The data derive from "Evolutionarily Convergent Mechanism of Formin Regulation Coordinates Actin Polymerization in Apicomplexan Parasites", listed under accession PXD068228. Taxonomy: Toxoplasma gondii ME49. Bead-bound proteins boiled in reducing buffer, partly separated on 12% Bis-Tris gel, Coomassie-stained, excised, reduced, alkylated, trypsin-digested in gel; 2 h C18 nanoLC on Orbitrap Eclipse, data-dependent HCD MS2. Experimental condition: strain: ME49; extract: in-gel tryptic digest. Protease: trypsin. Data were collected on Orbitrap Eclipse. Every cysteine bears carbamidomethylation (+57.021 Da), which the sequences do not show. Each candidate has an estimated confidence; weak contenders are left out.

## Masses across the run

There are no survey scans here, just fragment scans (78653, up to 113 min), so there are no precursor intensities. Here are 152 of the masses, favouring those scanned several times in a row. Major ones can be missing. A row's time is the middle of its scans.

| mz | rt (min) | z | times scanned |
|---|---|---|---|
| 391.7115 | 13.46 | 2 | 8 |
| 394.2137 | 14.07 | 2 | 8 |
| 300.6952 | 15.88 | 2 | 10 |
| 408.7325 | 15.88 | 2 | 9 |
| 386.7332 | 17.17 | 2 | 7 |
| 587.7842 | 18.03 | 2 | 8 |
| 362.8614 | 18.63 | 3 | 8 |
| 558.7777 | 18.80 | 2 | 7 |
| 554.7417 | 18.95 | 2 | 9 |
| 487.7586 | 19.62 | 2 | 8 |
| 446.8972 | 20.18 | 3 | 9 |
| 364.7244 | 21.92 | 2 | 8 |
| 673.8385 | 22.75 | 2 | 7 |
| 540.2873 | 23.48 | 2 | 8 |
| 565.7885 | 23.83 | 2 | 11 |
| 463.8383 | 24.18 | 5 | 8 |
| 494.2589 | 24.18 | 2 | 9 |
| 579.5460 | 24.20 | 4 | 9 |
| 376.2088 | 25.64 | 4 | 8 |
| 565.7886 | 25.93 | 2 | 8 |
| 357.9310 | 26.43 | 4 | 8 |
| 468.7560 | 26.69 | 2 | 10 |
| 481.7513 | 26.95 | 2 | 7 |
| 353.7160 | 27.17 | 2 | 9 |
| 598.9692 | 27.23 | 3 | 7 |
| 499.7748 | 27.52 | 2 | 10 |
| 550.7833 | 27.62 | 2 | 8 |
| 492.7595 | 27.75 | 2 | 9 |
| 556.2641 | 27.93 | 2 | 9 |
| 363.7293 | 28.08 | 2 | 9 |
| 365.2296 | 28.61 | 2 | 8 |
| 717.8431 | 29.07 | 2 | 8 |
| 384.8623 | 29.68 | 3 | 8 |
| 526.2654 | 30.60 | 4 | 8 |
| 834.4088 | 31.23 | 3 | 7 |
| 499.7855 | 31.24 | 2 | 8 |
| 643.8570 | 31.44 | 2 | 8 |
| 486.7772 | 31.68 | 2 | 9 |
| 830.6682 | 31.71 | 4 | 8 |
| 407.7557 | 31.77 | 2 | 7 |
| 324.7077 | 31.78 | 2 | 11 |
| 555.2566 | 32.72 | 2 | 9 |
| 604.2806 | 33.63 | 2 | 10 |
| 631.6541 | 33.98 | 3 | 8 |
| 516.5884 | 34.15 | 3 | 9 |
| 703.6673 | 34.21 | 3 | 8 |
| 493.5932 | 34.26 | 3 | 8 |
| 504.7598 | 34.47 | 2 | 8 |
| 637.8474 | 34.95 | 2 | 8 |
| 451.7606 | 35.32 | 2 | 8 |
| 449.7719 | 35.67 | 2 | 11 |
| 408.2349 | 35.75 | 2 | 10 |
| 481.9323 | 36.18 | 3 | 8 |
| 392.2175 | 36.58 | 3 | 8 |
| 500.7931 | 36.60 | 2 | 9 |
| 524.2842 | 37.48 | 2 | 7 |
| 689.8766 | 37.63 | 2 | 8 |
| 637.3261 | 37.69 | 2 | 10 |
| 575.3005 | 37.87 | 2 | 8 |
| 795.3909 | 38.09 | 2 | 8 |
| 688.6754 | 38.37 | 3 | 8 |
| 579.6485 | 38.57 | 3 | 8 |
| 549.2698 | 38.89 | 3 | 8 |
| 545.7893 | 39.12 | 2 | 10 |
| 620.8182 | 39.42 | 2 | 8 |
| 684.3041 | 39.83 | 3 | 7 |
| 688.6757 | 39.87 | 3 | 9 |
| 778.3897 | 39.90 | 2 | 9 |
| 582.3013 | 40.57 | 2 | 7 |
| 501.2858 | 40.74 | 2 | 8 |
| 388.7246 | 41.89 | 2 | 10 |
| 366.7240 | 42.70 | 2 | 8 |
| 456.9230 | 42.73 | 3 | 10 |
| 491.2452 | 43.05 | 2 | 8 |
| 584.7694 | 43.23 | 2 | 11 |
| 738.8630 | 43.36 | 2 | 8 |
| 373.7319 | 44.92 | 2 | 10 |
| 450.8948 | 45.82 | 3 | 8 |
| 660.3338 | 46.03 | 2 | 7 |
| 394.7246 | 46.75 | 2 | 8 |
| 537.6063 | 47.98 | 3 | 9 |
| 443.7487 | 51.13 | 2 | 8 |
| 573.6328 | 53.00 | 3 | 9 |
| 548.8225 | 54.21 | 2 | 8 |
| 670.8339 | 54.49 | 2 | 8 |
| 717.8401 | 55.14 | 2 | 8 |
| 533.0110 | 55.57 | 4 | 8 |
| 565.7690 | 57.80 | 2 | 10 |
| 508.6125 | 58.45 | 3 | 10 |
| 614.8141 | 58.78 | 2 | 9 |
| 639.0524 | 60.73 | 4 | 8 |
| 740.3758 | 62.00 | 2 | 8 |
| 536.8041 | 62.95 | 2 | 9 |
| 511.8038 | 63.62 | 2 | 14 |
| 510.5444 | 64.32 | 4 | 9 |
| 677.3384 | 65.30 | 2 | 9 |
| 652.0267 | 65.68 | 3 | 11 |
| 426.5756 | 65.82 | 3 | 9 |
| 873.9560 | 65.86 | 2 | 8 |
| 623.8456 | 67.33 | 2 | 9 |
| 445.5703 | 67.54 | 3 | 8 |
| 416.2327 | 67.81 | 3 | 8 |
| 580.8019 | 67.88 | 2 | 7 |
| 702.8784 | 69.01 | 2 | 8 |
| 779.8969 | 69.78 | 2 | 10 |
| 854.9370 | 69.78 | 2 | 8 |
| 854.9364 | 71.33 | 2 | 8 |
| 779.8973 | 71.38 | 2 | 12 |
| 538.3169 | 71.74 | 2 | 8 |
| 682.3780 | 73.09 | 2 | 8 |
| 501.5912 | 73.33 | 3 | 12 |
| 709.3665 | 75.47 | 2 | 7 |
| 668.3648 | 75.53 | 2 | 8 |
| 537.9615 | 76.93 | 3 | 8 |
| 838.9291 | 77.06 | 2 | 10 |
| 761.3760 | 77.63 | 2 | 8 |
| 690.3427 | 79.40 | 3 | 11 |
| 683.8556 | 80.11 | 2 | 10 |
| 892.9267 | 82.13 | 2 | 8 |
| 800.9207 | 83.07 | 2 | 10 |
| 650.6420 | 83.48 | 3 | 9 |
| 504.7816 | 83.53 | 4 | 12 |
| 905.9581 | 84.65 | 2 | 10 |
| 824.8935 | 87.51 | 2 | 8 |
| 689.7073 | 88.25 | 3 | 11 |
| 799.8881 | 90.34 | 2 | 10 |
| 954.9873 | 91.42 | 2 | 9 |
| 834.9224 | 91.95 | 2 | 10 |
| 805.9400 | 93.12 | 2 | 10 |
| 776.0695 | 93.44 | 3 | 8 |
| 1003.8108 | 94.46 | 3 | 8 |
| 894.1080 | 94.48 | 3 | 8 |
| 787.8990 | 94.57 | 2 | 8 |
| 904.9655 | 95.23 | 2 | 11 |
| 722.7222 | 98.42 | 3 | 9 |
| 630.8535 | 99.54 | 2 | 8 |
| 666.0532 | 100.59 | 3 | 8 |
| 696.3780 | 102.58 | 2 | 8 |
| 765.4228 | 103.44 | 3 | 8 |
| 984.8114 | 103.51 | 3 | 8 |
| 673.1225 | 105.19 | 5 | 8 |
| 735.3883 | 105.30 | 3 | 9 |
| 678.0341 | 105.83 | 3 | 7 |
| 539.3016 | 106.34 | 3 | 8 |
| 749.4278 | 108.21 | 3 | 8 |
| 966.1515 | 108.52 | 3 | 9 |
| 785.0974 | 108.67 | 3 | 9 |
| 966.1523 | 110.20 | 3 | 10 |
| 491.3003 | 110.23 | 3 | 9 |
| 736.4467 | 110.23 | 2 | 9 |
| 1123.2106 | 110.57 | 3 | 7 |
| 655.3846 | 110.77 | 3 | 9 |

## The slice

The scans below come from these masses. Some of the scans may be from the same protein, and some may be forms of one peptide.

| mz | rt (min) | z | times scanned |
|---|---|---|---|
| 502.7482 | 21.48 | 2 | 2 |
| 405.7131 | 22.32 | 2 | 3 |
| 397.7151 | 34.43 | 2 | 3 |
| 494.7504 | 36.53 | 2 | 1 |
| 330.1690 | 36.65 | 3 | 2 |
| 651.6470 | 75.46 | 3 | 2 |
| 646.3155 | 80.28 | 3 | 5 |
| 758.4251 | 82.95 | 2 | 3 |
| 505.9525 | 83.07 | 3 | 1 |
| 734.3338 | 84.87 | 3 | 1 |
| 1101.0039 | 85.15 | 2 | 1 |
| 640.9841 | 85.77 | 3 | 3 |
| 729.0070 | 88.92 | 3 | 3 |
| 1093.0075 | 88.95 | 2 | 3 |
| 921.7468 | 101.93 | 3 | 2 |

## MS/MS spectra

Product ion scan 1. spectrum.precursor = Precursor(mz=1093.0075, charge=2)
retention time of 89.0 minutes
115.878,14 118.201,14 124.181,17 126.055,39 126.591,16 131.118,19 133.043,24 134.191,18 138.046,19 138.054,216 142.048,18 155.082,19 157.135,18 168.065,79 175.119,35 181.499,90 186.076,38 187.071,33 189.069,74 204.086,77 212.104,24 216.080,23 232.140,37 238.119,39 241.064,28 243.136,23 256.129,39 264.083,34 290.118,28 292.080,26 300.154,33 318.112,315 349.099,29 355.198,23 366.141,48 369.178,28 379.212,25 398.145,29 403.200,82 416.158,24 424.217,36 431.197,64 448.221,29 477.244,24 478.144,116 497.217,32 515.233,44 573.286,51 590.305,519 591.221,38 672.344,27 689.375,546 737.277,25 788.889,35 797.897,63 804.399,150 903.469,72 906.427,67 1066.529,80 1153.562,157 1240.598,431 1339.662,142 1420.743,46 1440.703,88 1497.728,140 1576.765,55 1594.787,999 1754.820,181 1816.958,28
Peptide candidates:
1) MGEICPGTVSSYVDVPNFGR, firm
Peaks accounted for: 175.119 y1; 232.140 y2; 379.212 y3; 590.305 y5; 689.375 y6; 804.399 y7; 903.469 y8; 1066.529 y9; 1153.562 y10; 1240.598 y11; 1339.662 y12; 1440.703 y13; 1497.728 y14; 1594.787 y15; 797.897 y15(2+); 1754.820 y16; 189.069 b2; 318.112 b3; 431.197 b4; 591.221 b5; 672.344 y6-17; 1576.765 y15-18; 788.889 y15-18(2+); 290.118 a3; 403.200 a4; 155.082 internal PG; 187.071 internal GE; 212.104 internal PN; 238.119 internal PGT-18; 243.136 internal EI; 256.129 internal PGT; 300.154 internal GEI; 355.198 internal PGTV; 416.158 internal CPGT; 133.043 immonium C(cam)

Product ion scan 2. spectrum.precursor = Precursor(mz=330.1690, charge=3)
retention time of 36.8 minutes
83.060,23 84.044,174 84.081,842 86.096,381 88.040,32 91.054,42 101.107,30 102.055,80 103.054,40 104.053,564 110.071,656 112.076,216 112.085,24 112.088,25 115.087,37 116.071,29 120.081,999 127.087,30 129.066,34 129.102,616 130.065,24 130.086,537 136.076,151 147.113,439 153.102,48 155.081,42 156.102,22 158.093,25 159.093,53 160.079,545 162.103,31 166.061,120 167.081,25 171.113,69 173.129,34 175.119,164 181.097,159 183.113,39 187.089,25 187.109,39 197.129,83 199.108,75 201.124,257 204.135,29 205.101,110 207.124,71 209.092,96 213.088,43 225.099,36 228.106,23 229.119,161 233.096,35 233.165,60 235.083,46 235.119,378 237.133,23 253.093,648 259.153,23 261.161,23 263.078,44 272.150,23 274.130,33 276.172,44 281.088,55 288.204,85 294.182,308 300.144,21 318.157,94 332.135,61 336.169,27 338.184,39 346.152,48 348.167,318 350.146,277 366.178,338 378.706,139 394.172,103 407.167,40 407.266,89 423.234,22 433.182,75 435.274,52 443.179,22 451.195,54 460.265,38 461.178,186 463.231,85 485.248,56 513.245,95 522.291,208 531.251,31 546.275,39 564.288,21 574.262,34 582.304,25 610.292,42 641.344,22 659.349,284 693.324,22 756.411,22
Peptide candidates:
1) MTPHDIFK, firm
Peaks accounted for: 147.113 y1; 294.182 y2; 407.266 y3; 204.135 y3(2+); 522.291 y4; 659.349 y5; 756.411 y6; 378.706 y6(2+); 233.096 b2; 348.167 b6(2+); 129.102 y1-18; 130.086 y1-17; 276.172 y2-18; 641.344 y5-18; 225.099 b4-18(2+); 205.101 a2; 318.157 internal TPH-18; 336.169 internal TPH; 350.146 internal PHD; 366.178 internal HDI; 451.195 internal TPHD; 463.231 internal PHDI; 513.245 internal HDIF; 84.081 immonium K-17; 86.096 immonium L/I; 88.040 immonium D; 101.107 immonium K; 104.053 immonium M; 110.071 immonium H; 120.081 immonium F

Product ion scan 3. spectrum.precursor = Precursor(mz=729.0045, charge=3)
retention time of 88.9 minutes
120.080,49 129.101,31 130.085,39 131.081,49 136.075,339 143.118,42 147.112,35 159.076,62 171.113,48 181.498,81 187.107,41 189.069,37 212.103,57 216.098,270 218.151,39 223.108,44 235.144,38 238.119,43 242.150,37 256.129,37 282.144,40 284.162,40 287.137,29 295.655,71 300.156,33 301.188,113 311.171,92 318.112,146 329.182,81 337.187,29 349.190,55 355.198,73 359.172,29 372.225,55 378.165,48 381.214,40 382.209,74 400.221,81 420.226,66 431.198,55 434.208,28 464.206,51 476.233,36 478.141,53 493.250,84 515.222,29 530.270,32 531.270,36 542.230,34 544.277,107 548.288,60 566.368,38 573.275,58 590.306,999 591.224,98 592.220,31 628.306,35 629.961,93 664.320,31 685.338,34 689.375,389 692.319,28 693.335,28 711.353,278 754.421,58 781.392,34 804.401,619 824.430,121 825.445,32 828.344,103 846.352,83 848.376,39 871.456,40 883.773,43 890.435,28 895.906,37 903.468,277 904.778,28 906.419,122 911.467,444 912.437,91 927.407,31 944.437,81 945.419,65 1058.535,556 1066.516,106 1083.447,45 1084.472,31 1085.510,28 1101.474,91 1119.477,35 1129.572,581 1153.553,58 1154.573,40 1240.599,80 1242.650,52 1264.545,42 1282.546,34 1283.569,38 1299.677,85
The same neutral mass as scan 1, in a different charge state and at about the same time. The peaks in common include that scan's b4, b5, y5, y6, y7, y8, y10 and y11.
Peptide candidates:
1) MGEICPGTVSSYVDVPNFGR, firm
Peaks accounted for: 493.250 y4; 590.306 y5; 295.655 y5(2+); 689.375 y6; 804.401 y7; 903.468 y8; 1153.553 y10; 1240.599 y11; 189.069 b2; 318.112 b3; 431.198 b4; 591.224 b5; 846.352 b8; 945.419 b9; 1119.477 b11; 1282.546 b12; 476.233 y4-17; 573.275 y5-17; 828.344 b8-18; 927.407 b9-18; 1101.474 b11-18; 1264.545 b12-18; 131.081 internal GT-28; 159.076 internal GT; 187.107 internal VS; 212.103 internal PN; 238.119 internal PGT-18; 256.129 internal PGT; 282.144 internal GEI-18; 300.156 internal GEI; 311.171 internal VPN; 355.198 internal PGTV; 359.172 internal PNF; 378.165 internal YVD; 120.080 immonium F; 136.075 immonium Y

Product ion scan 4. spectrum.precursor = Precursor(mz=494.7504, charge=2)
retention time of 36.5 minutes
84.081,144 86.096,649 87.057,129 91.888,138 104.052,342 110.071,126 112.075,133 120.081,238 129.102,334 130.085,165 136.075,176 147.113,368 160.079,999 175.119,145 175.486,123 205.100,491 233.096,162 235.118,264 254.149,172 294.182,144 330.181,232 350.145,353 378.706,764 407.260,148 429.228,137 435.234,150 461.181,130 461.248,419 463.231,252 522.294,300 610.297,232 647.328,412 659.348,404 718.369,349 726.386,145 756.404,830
The same neutral mass as scan 2, at another charge and at about the same time. Recurring here: that scan's b2, y1, y2, y3, y4, y5, y6 and y6(2+).
Peptide candidates:
1) MTPHDIFK, firm
Peaks accounted for: 147.113 y1; 294.182 y2; 407.260 y3; 522.294 y4; 659.348 y5; 330.181 y5(2+); 756.404 y6; 378.706 y6(2+); 429.228 y7(2+); 233.096 b2; 129.102 y1-18; 130.085 y1-17; 205.100 a2; 235.118 internal PH; 350.145 internal PHD; 463.231 internal PHDI; 610.297 internal PHDIF; 84.081 immonium K-17; 86.096 immonium L/I; 104.052 immonium M; 110.071 immonium H; 120.081 immonium F

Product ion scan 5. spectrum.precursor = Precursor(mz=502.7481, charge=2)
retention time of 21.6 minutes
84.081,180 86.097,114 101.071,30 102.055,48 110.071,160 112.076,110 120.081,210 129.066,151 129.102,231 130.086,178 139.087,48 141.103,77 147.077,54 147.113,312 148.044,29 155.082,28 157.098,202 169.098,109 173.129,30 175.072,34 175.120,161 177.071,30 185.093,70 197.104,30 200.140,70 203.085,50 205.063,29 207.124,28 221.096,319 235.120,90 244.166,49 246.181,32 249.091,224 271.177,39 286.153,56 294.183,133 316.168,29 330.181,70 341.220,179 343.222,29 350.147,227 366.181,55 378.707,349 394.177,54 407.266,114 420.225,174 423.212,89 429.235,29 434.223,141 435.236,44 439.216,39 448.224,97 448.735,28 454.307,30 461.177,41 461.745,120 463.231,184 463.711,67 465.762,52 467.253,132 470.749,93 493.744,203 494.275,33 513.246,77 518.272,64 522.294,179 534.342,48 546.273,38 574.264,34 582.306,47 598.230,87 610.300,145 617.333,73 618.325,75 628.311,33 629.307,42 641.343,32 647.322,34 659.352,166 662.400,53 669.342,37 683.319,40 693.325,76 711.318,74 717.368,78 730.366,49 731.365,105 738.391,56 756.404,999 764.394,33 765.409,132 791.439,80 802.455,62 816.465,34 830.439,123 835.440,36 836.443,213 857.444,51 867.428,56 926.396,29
Relative to scan 4, the neutral mass is about 16.00 Da heavier. Shared peaks include scan 4's y2, y3, y4, y5, y5(2+), y6, y6(2+) and y7(2+). Shifted by that mass: that scan's b2 to 249.091.
Peptide candidates:
1) M(ox)TPHDIFK, firm
Peaks accounted for: 147.113 y1; 294.183 y2; 407.266 y3; 522.294 y4; 659.352 y5; 330.181 y5(2+); 756.404 y6; 378.707 y6(2+); 429.235 y7(2+); 249.091 b2; 598.230 b5; 711.318 b6; 129.102 y1-18; 130.086 y1-17; 641.343 y5-18; 738.391 y6-18; 420.225 y7-18(2+); 185.093 b2-64; 221.096 a2; 683.319 a6; 470.749 precursor-64(2+); 493.744 precursor-18(2+); 207.124 internal PH-28; 235.120 internal PH; 350.147 internal PHD; 366.181 internal HDI; 463.231 internal PHDI; 513.246 internal HDIF; 610.300 internal PHDIF; 84.081 immonium K-17; 86.097 immonium L/I; 110.071 immonium H; 120.081 immonium F
Probable co-eluting peptide: GREQFVIR, 2+, precursor 502.79. Ions: 175.120 y1; 534.342 y4; 662.400 y5; 717.368 b6; 791.439 y6

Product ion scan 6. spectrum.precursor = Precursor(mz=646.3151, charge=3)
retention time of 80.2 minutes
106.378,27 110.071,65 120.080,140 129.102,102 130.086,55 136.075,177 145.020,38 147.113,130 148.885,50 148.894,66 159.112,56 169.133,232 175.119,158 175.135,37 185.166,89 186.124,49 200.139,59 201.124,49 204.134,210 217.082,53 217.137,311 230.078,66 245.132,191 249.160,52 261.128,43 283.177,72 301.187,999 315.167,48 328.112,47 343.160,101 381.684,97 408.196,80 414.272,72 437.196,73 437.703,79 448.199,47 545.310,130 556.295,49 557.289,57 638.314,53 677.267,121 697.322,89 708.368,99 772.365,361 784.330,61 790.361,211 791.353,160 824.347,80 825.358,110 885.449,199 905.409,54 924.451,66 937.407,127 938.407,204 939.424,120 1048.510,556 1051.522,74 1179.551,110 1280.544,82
Peptide candidates:
1) FYHNDLM(ox)LDNIMIPGK, good
2) FYHNDLMLDNIM(ox)IPGK, speculative
Peaks accounted for, assuming the first: 147.113 y1; 204.134 y2; 301.187 y3; 414.272 y4; 545.310 y5; 448.199 b3; 677.267 b5; 790.361 b6; 129.102 y1-18; 130.086 y1-17; 186.124 y2-18; 283.177 y3-18; 343.160 internal NDL; 110.071 immonium H; 120.080 immonium F; 136.075 immonium Y

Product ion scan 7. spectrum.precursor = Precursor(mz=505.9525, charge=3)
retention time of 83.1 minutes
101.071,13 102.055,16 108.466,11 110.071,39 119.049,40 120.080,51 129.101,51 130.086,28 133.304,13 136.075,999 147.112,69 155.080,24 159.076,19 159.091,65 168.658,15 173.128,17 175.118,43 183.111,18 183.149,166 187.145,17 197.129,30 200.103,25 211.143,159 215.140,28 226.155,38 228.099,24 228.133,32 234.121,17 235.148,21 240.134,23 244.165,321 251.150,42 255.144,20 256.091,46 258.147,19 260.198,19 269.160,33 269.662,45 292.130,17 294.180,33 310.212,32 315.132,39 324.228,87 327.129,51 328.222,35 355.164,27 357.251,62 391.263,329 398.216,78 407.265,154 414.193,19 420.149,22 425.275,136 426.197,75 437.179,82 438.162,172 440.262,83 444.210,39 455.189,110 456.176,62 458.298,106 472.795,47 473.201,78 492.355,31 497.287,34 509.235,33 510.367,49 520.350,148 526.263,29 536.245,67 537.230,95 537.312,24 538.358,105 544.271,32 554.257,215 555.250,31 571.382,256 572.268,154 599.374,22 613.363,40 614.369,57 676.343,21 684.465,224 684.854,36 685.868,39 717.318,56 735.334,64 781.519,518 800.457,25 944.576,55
Peptide candidates:
1) QADGTVYPLITLPK, firm
Peaks accounted for: 147.112 y1; 244.165 y2; 357.251 y3; 458.298 y4; 571.382 y5; 684.465 y6; 781.519 y7; 391.263 y7(2+); 944.576 y8; 472.795 y8(2+); 200.103 b2; 315.132 b3; 473.201 b5; 572.268 b6; 735.334 b7; 129.101 y1-18; 130.086 y1-17; 226.155 y2-18; 455.189 b5-18; 456.176 b5-17; 554.257 b6-18; 717.318 b7-18; 101.071 a1; 544.271 a6; 159.076 internal GT; 183.149 internal PL-28; 187.145 internal IT-28; 197.129 internal IT-18; 211.143 internal PL; 215.140 internal IT; 240.134 internal GTV-18; 258.147 internal GTV; 310.212 internal LIT-18; 324.228 internal PLI; 328.222 internal LIT; 425.275 internal PLIT; 538.358 internal PLITL; 136.075 immonium Y

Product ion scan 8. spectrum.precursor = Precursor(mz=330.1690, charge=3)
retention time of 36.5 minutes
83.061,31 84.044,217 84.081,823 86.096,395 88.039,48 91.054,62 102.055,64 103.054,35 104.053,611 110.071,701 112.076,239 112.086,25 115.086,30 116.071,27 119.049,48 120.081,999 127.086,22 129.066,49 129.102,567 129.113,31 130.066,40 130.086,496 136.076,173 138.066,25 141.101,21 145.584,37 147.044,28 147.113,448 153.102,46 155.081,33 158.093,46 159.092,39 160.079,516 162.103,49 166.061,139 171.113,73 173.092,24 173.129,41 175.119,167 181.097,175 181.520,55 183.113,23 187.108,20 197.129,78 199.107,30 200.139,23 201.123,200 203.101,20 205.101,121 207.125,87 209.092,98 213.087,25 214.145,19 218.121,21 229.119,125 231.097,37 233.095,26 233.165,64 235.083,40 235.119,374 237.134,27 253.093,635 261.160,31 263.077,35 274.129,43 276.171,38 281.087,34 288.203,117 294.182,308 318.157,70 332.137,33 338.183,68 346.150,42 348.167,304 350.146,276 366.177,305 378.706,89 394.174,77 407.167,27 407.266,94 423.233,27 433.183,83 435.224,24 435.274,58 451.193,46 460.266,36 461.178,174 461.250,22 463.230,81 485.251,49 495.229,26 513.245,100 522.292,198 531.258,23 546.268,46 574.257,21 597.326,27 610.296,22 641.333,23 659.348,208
Same precursor as scan 2 and at about the same time. The peaks in common include scan 2's b2, b6(2+), y1, y2, y3, y4, y5 and y6(2+).
Peptide candidates:
1) MTPHDIFK, firm
Peaks accounted for: 147.113 y1; 294.182 y2; 407.266 y3; 522.292 y4; 659.348 y5; 378.706 y6(2+); 233.095 b2; 348.167 b6(2+); 129.102 y1-18; 130.086 y1-17; 276.171 y2-18; 205.101 a2; 350.146 internal PHD; 366.177 internal HDI; 451.193 internal TPHD; 463.230 internal PHDI; 513.245 internal HDIF; 610.296 internal PHDIF; 84.081 immonium K-17; 86.096 immonium L/I; 88.039 immonium D; 104.053 immonium M; 110.071 immonium H; 120.081 immonium F

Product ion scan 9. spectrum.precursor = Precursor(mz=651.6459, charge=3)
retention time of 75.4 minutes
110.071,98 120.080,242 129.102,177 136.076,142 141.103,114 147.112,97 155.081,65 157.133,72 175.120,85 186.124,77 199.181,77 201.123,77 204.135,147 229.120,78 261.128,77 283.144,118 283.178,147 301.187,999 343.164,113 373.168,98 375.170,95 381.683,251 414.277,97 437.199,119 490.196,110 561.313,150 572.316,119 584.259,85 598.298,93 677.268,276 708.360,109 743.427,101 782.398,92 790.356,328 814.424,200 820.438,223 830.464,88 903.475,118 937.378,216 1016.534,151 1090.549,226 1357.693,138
Compared with scan 6, the neutral mass is about 15.99 Da heavier. Recurring here: that scan's b5, b6, y1, y2, y3 and y4. Moved by the same mass: scan 6's y5 to 561.313.
Peptide candidates:
1) FYHNDLM(ox)LDNIM(ox)IPGK, firm
Peaks accounted for: 147.112 y1; 204.135 y2; 301.187 y3; 414.277 y4; 561.313 y5; 903.475 y8; 1016.534 y9; 677.268 b5; 790.356 b6; 937.378 b7; 129.102 y1-18; 186.124 y2-18; 283.178 y3-18; 283.144 a2; 155.081 internal PG; 201.123 internal DL-28; 229.120 internal DL; 261.128 internal LM(ox); 343.164 internal NDL; 375.170 internal NIM(ox); 490.196 internal NDLM(ox); 110.071 immonium H; 120.080 immonium F; 136.076 immonium Y

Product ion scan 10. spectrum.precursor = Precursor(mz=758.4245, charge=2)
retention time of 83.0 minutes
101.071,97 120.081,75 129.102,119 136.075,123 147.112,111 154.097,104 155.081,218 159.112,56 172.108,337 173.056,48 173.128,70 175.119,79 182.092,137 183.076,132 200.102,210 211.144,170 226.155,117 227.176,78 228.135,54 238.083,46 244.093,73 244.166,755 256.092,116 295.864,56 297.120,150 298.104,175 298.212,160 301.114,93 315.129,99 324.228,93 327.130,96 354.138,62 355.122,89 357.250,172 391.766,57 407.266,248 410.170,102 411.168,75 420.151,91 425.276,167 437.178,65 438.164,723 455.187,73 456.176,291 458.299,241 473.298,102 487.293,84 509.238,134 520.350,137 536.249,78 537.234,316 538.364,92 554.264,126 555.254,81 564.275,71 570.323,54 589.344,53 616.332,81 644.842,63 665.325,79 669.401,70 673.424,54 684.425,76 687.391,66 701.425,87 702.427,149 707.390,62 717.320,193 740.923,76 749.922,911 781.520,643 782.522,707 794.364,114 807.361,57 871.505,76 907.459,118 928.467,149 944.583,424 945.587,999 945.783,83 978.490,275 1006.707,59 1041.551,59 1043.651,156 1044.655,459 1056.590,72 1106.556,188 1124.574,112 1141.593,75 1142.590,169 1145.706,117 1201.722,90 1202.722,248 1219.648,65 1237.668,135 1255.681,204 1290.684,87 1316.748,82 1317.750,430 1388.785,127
The same neutral mass as scan 7, in a different charge state and at about the same time. Recurring here: that scan's b2, b3, y1, y2, y3, y4, y7 and y8.
Peptide candidates:
1) QADGTVYPLITLPK, firm
Peaks accounted for: 147.112 y1; 244.166 y2; 357.250 y3; 458.299 y4; 781.520 y7; 944.583 y8; 1043.651 y9; 1201.722 y11; 1316.748 y12; 200.102 b2; 315.129 b3; 129.102 y1-18; 226.155 y2-18; 182.092 b2-18; 183.076 b2-17; 297.120 b3-18; 298.104 b3-17; 354.138 b4-18; 355.122 b4-17; 455.187 b5-18; 456.176 b5-17; 717.320 b7-18; 1141.593 b11-18; 101.071 a1; 172.108 a2; 244.093 internal ADG; 324.228 internal PLI; 425.276 internal PLIT; 487.293 internal YPLI; 538.364 internal PLITL; 136.075 immonium Y

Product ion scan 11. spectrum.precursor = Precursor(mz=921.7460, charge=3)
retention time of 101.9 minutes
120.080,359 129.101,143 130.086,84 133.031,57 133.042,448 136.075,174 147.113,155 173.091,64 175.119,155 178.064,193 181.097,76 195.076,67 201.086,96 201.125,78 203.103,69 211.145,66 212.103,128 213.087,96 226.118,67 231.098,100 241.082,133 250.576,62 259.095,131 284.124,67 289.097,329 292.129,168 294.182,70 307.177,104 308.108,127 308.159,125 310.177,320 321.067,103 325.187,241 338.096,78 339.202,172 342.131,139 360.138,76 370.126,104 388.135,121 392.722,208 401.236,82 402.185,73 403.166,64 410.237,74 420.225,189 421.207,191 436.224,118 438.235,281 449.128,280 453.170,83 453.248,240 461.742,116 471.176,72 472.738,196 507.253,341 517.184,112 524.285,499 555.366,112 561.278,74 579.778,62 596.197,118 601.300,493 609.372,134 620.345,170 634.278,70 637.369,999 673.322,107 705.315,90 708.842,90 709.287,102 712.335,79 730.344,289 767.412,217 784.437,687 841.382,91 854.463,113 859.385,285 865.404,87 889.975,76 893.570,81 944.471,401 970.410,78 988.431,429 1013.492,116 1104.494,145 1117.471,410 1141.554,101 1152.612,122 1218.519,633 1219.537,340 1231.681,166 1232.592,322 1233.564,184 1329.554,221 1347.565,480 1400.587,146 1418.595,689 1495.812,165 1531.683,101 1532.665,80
Peptide candidates:
1) NPLQALFCCQIAETEEEEYQYK, firm
Peaks accounted for: 147.113 y1; 310.177 y2; 438.235 y3; 601.300 y4; 730.344 y5; 859.385 y6; 988.431 y7; 1117.471 y8; 1218.519 y9; 1347.565 y10; 1418.595 y11; 1531.683 y12; 212.103 b2; 325.187 b3; 453.248 b4; 524.285 b5; 637.369 b6; 784.437 b7; 944.471 b8; 1104.494 b9; 129.101 y1-18; 130.086 y1-17; 420.225 y3-18; 421.207 y3-17; 712.335 y5-18; 841.382 y6-18; 970.410 y7-18; 1329.554 y10-18; 1400.587 y11-18; 195.076 b2-17; 307.177 b3-18; 308.159 b3-17; 436.224 b4-17; 507.253 b5-17; 620.345 b6-17; 767.412 b7-17; 609.372 a6; 173.091 internal AE-28; 201.086 internal AE; 203.103 internal ET-28; 211.145 internal PL; 213.087 internal ET-18; 231.098 internal ET; 241.082 internal EE-18; 259.095 internal EE; 289.097 internal CQ; 292.129 internal YQ; 308.108 internal FC; 321.067 internal CC; 339.202 internal PLQ; 342.131 internal ETE-18; 360.138 internal ETE; 370.126 internal EEE-18; 388.135 internal EEE; 449.128 internal CCQ; 596.197 internal FCCQ; 120.080 immonium F; 133.042 immonium C(cam); 136.075 immonium Y

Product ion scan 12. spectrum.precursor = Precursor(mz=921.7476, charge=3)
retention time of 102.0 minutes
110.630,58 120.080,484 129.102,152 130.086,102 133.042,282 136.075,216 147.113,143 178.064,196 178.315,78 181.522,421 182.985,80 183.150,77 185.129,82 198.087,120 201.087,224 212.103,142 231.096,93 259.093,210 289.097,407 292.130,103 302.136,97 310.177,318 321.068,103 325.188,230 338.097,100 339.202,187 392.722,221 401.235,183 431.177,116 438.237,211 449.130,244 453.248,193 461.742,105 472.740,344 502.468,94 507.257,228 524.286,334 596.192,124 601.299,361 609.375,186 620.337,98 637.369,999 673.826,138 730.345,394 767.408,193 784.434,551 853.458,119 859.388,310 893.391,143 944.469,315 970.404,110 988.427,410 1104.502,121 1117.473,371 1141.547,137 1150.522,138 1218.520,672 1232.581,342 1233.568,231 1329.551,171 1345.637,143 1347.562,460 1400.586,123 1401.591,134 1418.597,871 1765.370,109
Same precursor as scan 11 and at about the same time. The peaks in common include scan 11's y4, y5, y6, y7, y8, y9, y10 and y11.
Peptide candidates:
1) NPLQALFCCQIAETEEEEYQYK, firm
Peaks accounted for: 147.113 y1; 310.177 y2; 438.237 y3; 601.299 y4; 730.345 y5; 859.388 y6; 988.427 y7; 1117.473 y8; 1218.520 y9; 1347.562 y10; 1418.597 y11; 212.103 b2; 325.188 b3; 453.248 b4; 524.286 b5; 637.369 b6; 784.434 b7; 944.469 b8; 1104.502 b9; 1345.637 b11; 129.102 y1-18; 130.086 y1-17; 1329.551 y10-18; 1400.586 y11-18; 507.257 b5-17; 620.337 b6-17; 767.408 b7-17; 609.375 a6; 185.129 internal AL; 201.087 internal AE; 231.096 internal ET; 259.093 internal EE; 289.097 internal CQ; 292.130 internal YQ; 302.136 internal AET; 321.068 internal CC; 339.202 internal PLQ; 431.177 internal AETE; 449.130 internal CCQ; 120.080 immonium F; 133.042 immonium C(cam); 136.075 immonium Y; 1401.591 y11-18+i

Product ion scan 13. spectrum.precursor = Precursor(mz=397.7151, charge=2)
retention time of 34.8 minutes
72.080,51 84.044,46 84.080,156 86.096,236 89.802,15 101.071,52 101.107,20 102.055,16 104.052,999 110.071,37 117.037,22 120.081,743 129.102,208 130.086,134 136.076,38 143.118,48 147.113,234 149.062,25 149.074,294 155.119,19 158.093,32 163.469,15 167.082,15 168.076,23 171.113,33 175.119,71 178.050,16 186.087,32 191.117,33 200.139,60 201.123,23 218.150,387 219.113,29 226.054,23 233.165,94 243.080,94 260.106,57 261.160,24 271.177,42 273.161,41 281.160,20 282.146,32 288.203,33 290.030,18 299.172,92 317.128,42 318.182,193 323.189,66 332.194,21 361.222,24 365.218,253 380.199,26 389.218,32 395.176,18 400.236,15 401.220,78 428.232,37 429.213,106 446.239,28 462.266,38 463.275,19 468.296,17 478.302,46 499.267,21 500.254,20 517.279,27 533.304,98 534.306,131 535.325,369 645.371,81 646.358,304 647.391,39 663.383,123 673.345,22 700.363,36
Peptide candidates:
1) MQGLFAK, firm
Peaks accounted for: 147.113 y1; 218.150 y2; 365.218 y3; 478.302 y4; 535.325 y5; 663.383 y6; 332.194 y6(2+); 260.106 b2; 317.128 b3; 129.102 y1-18; 130.086 y1-17; 200.139 y2-18; 201.123 y2-17; 646.358 y6-17; 243.080 b2-17; 143.118 internal GL-28; 158.093 internal QG-28; 171.113 internal GL; 186.087 internal QG; 191.117 internal FA-28; 219.113 internal FA; 233.165 internal LF-28; 261.160 internal LF; 299.172 internal QGL; 318.182 internal GLF; 389.218 internal GLFA; 446.239 internal QGLF; 84.044 immonium Q-17; 84.080 immonium K-17; 86.096 immonium L/I; 101.071 immonium Q; 101.107 immonium K; 104.052 immonium M; 120.081 immonium F

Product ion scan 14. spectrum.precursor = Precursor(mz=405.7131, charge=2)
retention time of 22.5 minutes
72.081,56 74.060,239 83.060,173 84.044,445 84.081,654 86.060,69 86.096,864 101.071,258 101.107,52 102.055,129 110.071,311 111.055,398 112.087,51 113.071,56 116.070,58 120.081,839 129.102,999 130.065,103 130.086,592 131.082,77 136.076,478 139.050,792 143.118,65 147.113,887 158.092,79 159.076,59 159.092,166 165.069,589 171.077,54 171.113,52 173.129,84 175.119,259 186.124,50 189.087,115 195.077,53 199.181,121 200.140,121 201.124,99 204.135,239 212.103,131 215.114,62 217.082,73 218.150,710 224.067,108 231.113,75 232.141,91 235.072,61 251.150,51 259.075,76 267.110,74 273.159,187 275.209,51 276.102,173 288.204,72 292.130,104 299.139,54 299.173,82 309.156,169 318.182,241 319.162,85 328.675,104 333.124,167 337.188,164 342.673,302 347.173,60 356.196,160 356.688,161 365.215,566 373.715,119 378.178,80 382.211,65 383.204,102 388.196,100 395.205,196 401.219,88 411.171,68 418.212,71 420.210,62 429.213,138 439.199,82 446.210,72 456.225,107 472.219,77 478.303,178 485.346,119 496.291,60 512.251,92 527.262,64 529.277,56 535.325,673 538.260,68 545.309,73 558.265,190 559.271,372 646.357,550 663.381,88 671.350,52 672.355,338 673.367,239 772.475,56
Against scan 13, this peptide measures about 16.00 Da heavier. Recurring here: scan 13's y1, y2, y3, y4, y5 and y6. Moved by the same mass: that scan's b2 to 276.102, b3 to 333.124.
Peptide candidates:
1) M(ox)QGLFAK, firm
Peaks accounted for: 147.113 y1; 218.150 y2; 365.215 y3; 478.303 y4; 535.325 y5; 663.381 y6; 276.102 b2; 333.124 b3; 446.210 b4; 129.102 y1-18; 130.086 y1-17; 200.140 y2-18; 201.124 y2-17; 646.357 y6-17; 212.103 b2-64; 259.075 b2-17; 382.211 b4-64; 529.277 b5-64; 418.212 a4; 373.715 precursor-64(2+); 299.173 internal QGL; 318.182 internal GLF; 84.044 immonium Q-17; 84.081 immonium K-17; 86.096 immonium L/I; 101.071 immonium Q; 101.107 immonium K; 120.081 immonium F

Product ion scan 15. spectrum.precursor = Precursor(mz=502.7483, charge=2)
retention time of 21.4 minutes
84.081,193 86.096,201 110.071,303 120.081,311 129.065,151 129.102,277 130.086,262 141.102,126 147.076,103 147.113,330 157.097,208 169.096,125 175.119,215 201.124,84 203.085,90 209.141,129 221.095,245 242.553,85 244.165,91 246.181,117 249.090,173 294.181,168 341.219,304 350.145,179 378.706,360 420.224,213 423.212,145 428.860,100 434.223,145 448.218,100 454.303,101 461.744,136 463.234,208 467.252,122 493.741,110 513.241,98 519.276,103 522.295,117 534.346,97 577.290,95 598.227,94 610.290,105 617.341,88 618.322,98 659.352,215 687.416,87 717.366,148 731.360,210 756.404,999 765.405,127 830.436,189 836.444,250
The same precursor as scan 5 and at about the same time. Recurring here: that scan's b2, b5, y1, y2, y4, y5, y6 and y6(2+).
Peptide candidates:
1) M(ox)TPHDIFK, firm
Peaks accounted for: 147.113 y1; 294.181 y2; 522.295 y4; 659.352 y5; 756.404 y6; 378.706 y6(2+); 249.090 b2; 598.227 b5; 129.102 y1-18; 130.086 y1-17; 420.224 y7-18(2+); 221.095 a2; 493.741 precursor-18(2+); 350.145 internal PHD; 513.241 internal HDIF; 84.081 immonium K-17; 86.096 immonium L/I; 110.071 immonium H; 120.081 immonium F

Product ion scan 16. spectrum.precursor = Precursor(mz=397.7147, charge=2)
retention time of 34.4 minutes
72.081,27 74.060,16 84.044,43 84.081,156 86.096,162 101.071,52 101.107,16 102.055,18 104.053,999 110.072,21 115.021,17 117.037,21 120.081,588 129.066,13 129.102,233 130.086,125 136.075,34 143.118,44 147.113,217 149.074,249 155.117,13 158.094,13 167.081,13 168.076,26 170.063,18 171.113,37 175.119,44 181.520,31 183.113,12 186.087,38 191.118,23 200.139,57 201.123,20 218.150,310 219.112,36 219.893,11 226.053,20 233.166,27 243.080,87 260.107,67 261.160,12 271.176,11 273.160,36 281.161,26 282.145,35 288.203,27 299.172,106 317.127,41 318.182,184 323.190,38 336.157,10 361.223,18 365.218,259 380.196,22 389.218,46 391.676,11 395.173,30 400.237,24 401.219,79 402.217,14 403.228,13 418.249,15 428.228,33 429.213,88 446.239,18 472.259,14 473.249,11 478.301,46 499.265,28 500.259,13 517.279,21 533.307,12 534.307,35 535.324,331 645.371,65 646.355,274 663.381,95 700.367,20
The same precursor as scan 13 and at about the same time. The peaks in common include scan 13's b2, b3, y1, y2, y3, y4, y5 and y6.
Peptide candidates:
1) MQGLFAK, firm
Peaks accounted for: 147.113 y1; 218.150 y2; 365.218 y3; 478.301 y4; 535.324 y5; 663.381 y6; 260.107 b2; 317.127 b3; 129.102 y1-18; 130.086 y1-17; 200.139 y2-18; 201.123 y2-17; 646.355 y6-17; 243.080 b2-17; 143.118 internal GL-28; 158.094 internal QG-28; 171.113 internal GL; 186.087 internal QG; 191.118 internal FA-28; 219.112 internal FA; 233.166 internal LF-28; 261.160 internal LF; 299.172 internal QGL; 318.182 internal GLF; 389.218 internal GLFA; 446.239 internal QGLF; 84.044 immonium Q-17; 84.081 immonium K-17; 86.096 immonium L/I; 101.071 immonium Q; 101.107 immonium K; 104.053 immonium M; 120.081 immonium F

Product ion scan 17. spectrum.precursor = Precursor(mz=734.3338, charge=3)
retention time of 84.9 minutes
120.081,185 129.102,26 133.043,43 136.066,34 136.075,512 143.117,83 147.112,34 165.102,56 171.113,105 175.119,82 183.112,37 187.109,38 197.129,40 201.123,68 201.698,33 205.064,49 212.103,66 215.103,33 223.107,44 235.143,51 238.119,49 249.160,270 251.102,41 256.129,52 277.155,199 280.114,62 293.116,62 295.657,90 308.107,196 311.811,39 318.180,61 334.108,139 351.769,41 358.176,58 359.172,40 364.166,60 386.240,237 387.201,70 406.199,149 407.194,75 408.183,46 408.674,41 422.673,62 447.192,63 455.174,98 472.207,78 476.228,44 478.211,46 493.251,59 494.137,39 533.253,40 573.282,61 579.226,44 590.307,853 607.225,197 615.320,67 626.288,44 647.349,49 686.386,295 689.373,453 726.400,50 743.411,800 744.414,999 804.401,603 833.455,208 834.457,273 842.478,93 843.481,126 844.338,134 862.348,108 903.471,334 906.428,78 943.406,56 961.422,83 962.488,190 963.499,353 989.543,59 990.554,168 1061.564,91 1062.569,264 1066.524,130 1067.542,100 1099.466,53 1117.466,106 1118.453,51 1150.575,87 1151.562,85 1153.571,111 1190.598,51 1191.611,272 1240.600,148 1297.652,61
Relative to scan 1, this peptide measures about 15.98 Da heavier. Recurring here: that scan's y1, y5, y6, y7, y8, y9, y10 and y11.
Peptide candidates:
1) M(ox)GEICPGTVSSYVDVPNFGR, good
Peaks accounted for: 175.119 y1; 493.251 y4; 590.307 y5; 295.657 y5(2+); 689.373 y6; 804.401 y7; 903.471 y8; 1066.524 y9; 1153.571 y10; 1240.600 y11; 205.064 b2; 334.108 b3; 447.192 b4; 607.225 b5; 862.348 b8; 961.422 b9; 476.228 y4-17; 573.282 y5-17; 844.338 b8-18; 943.406 b9-18; 1117.466 b11-18; 579.226 a5; 238.119 internal PGT-18; 256.129 internal PGT; 359.172 internal PNF; 120.081 immonium F; 133.043 immonium C(cam); 136.075 immonium Y
Probable co-eluting peptide: AVFCFVPPYPAAK, 2+, precursor 733.88. Ions: 147.112 y1; 171.113 b2; 318.180 b3; 386.240 y4; 478.211 b4; 743.411 y7; 842.478 y8; 989.543 y9

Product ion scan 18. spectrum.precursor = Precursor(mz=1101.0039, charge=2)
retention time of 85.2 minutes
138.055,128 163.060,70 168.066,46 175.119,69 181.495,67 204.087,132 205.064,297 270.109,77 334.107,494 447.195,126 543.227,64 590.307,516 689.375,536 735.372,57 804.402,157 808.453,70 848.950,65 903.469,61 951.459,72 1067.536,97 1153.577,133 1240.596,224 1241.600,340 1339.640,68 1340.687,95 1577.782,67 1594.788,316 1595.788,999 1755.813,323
Same neutral mass as scan 17, at another charge and at about the same time. The peaks in common include scan 17's b4, y1, y5, y6, y7, y8, y10 and y11.
Peptide candidates:
1) M(ox)GEICPGTVSSYVDVPNFGR, firm
Peaks accounted for: 175.119 y1; 590.307 y5; 689.375 y6; 804.402 y7; 903.469 y8; 1153.577 y10; 1240.596 y11; 1594.788 y15; 205.064 b2; 334.107 b3; 447.195 b4; 270.109 b3-64; 543.227 b5-64; 1241.600 y11+i

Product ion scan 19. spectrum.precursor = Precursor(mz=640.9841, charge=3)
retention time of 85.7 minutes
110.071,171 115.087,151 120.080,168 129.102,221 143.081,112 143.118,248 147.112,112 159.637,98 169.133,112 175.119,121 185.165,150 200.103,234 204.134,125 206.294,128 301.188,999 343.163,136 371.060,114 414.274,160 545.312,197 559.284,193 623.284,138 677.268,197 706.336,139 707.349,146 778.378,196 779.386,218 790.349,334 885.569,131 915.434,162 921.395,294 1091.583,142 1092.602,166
Against scan 6, this peptide measures about 15.99 Da lighter. The peaks in common include scan 6's b5, b6, y1, y2, y3, y4 and y5.
Peptide candidates:
1) FYHNDLMLDNIMIPGK, firm
Peaks accounted for: 147.112 y1; 204.134 y2; 301.188 y3; 414.274 y4; 545.312 y5; 677.268 b5; 790.349 b6; 921.395 b7; 129.102 y1-18; 343.163 internal NDL; 110.071 immonium H; 120.080 immonium F

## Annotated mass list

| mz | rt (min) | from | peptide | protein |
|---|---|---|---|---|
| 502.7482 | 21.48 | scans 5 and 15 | M(ox)TPHDIFK | Uncharacterized protein (S8G8Y2) |
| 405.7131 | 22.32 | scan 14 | M(ox)QGLFAK | Uncharacterized protein (S8G8Y2) |
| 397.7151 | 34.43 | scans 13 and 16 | MQGLFAK | Uncharacterized protein (S8G8Y2) |
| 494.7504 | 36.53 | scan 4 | MTPHDIFK | Uncharacterized protein (S8G8Y2) |
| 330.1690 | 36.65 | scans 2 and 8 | MTPHDIFK | Uncharacterized protein (S8G8Y2) |
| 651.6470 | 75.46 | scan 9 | FYHNDLM(ox)LDNIM(ox)IPGK | Uncharacterized protein (S8G8Y2) |
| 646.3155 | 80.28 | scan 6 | FYHNDLM(ox)LDNIMIPGK (site uncertain) | Uncharacterized protein (S8G8Y2) |
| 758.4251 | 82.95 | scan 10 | QADGTVYPLITLPK | Uncharacterized protein (S8G8Y2) |
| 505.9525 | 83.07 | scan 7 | QADGTVYPLITLPK | Uncharacterized protein (S8G8Y2) |
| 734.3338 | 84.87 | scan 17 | M(ox)GEICPGTVSSYVDVPNFGR | Uncharacterized protein (S8G8Y2) |
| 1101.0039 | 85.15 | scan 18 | M(ox)GEICPGTVSSYVDVPNFGR | Uncharacterized protein (S8G8Y2) |
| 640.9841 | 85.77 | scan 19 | FYHNDLMLDNIMIPGK | Uncharacterized protein (S8G8Y2) |
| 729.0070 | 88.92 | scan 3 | MGEICPGTVSSYVDVPNFGR | Uncharacterized protein (S8G8Y2) |
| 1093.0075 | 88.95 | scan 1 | MGEICPGTVSSYVDVPNFGR | Uncharacterized protein (S8G8Y2) |
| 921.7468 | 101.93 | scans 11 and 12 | NPLQALFCCQIAETEEEEYQYK | Uncharacterized protein (S8G8Y2) |

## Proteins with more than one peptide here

- Scans 1, 2, 3, 4, 5, 6, 7, 8, 9, 10, 11, 12, 13, 14, 15, 16, 17, 18 and 19: 6 peptides of Uncharacterized protein (TGME49_217510, S8G8Y2). These scans cover residues 275-339 and 355-376 of its 380 residues.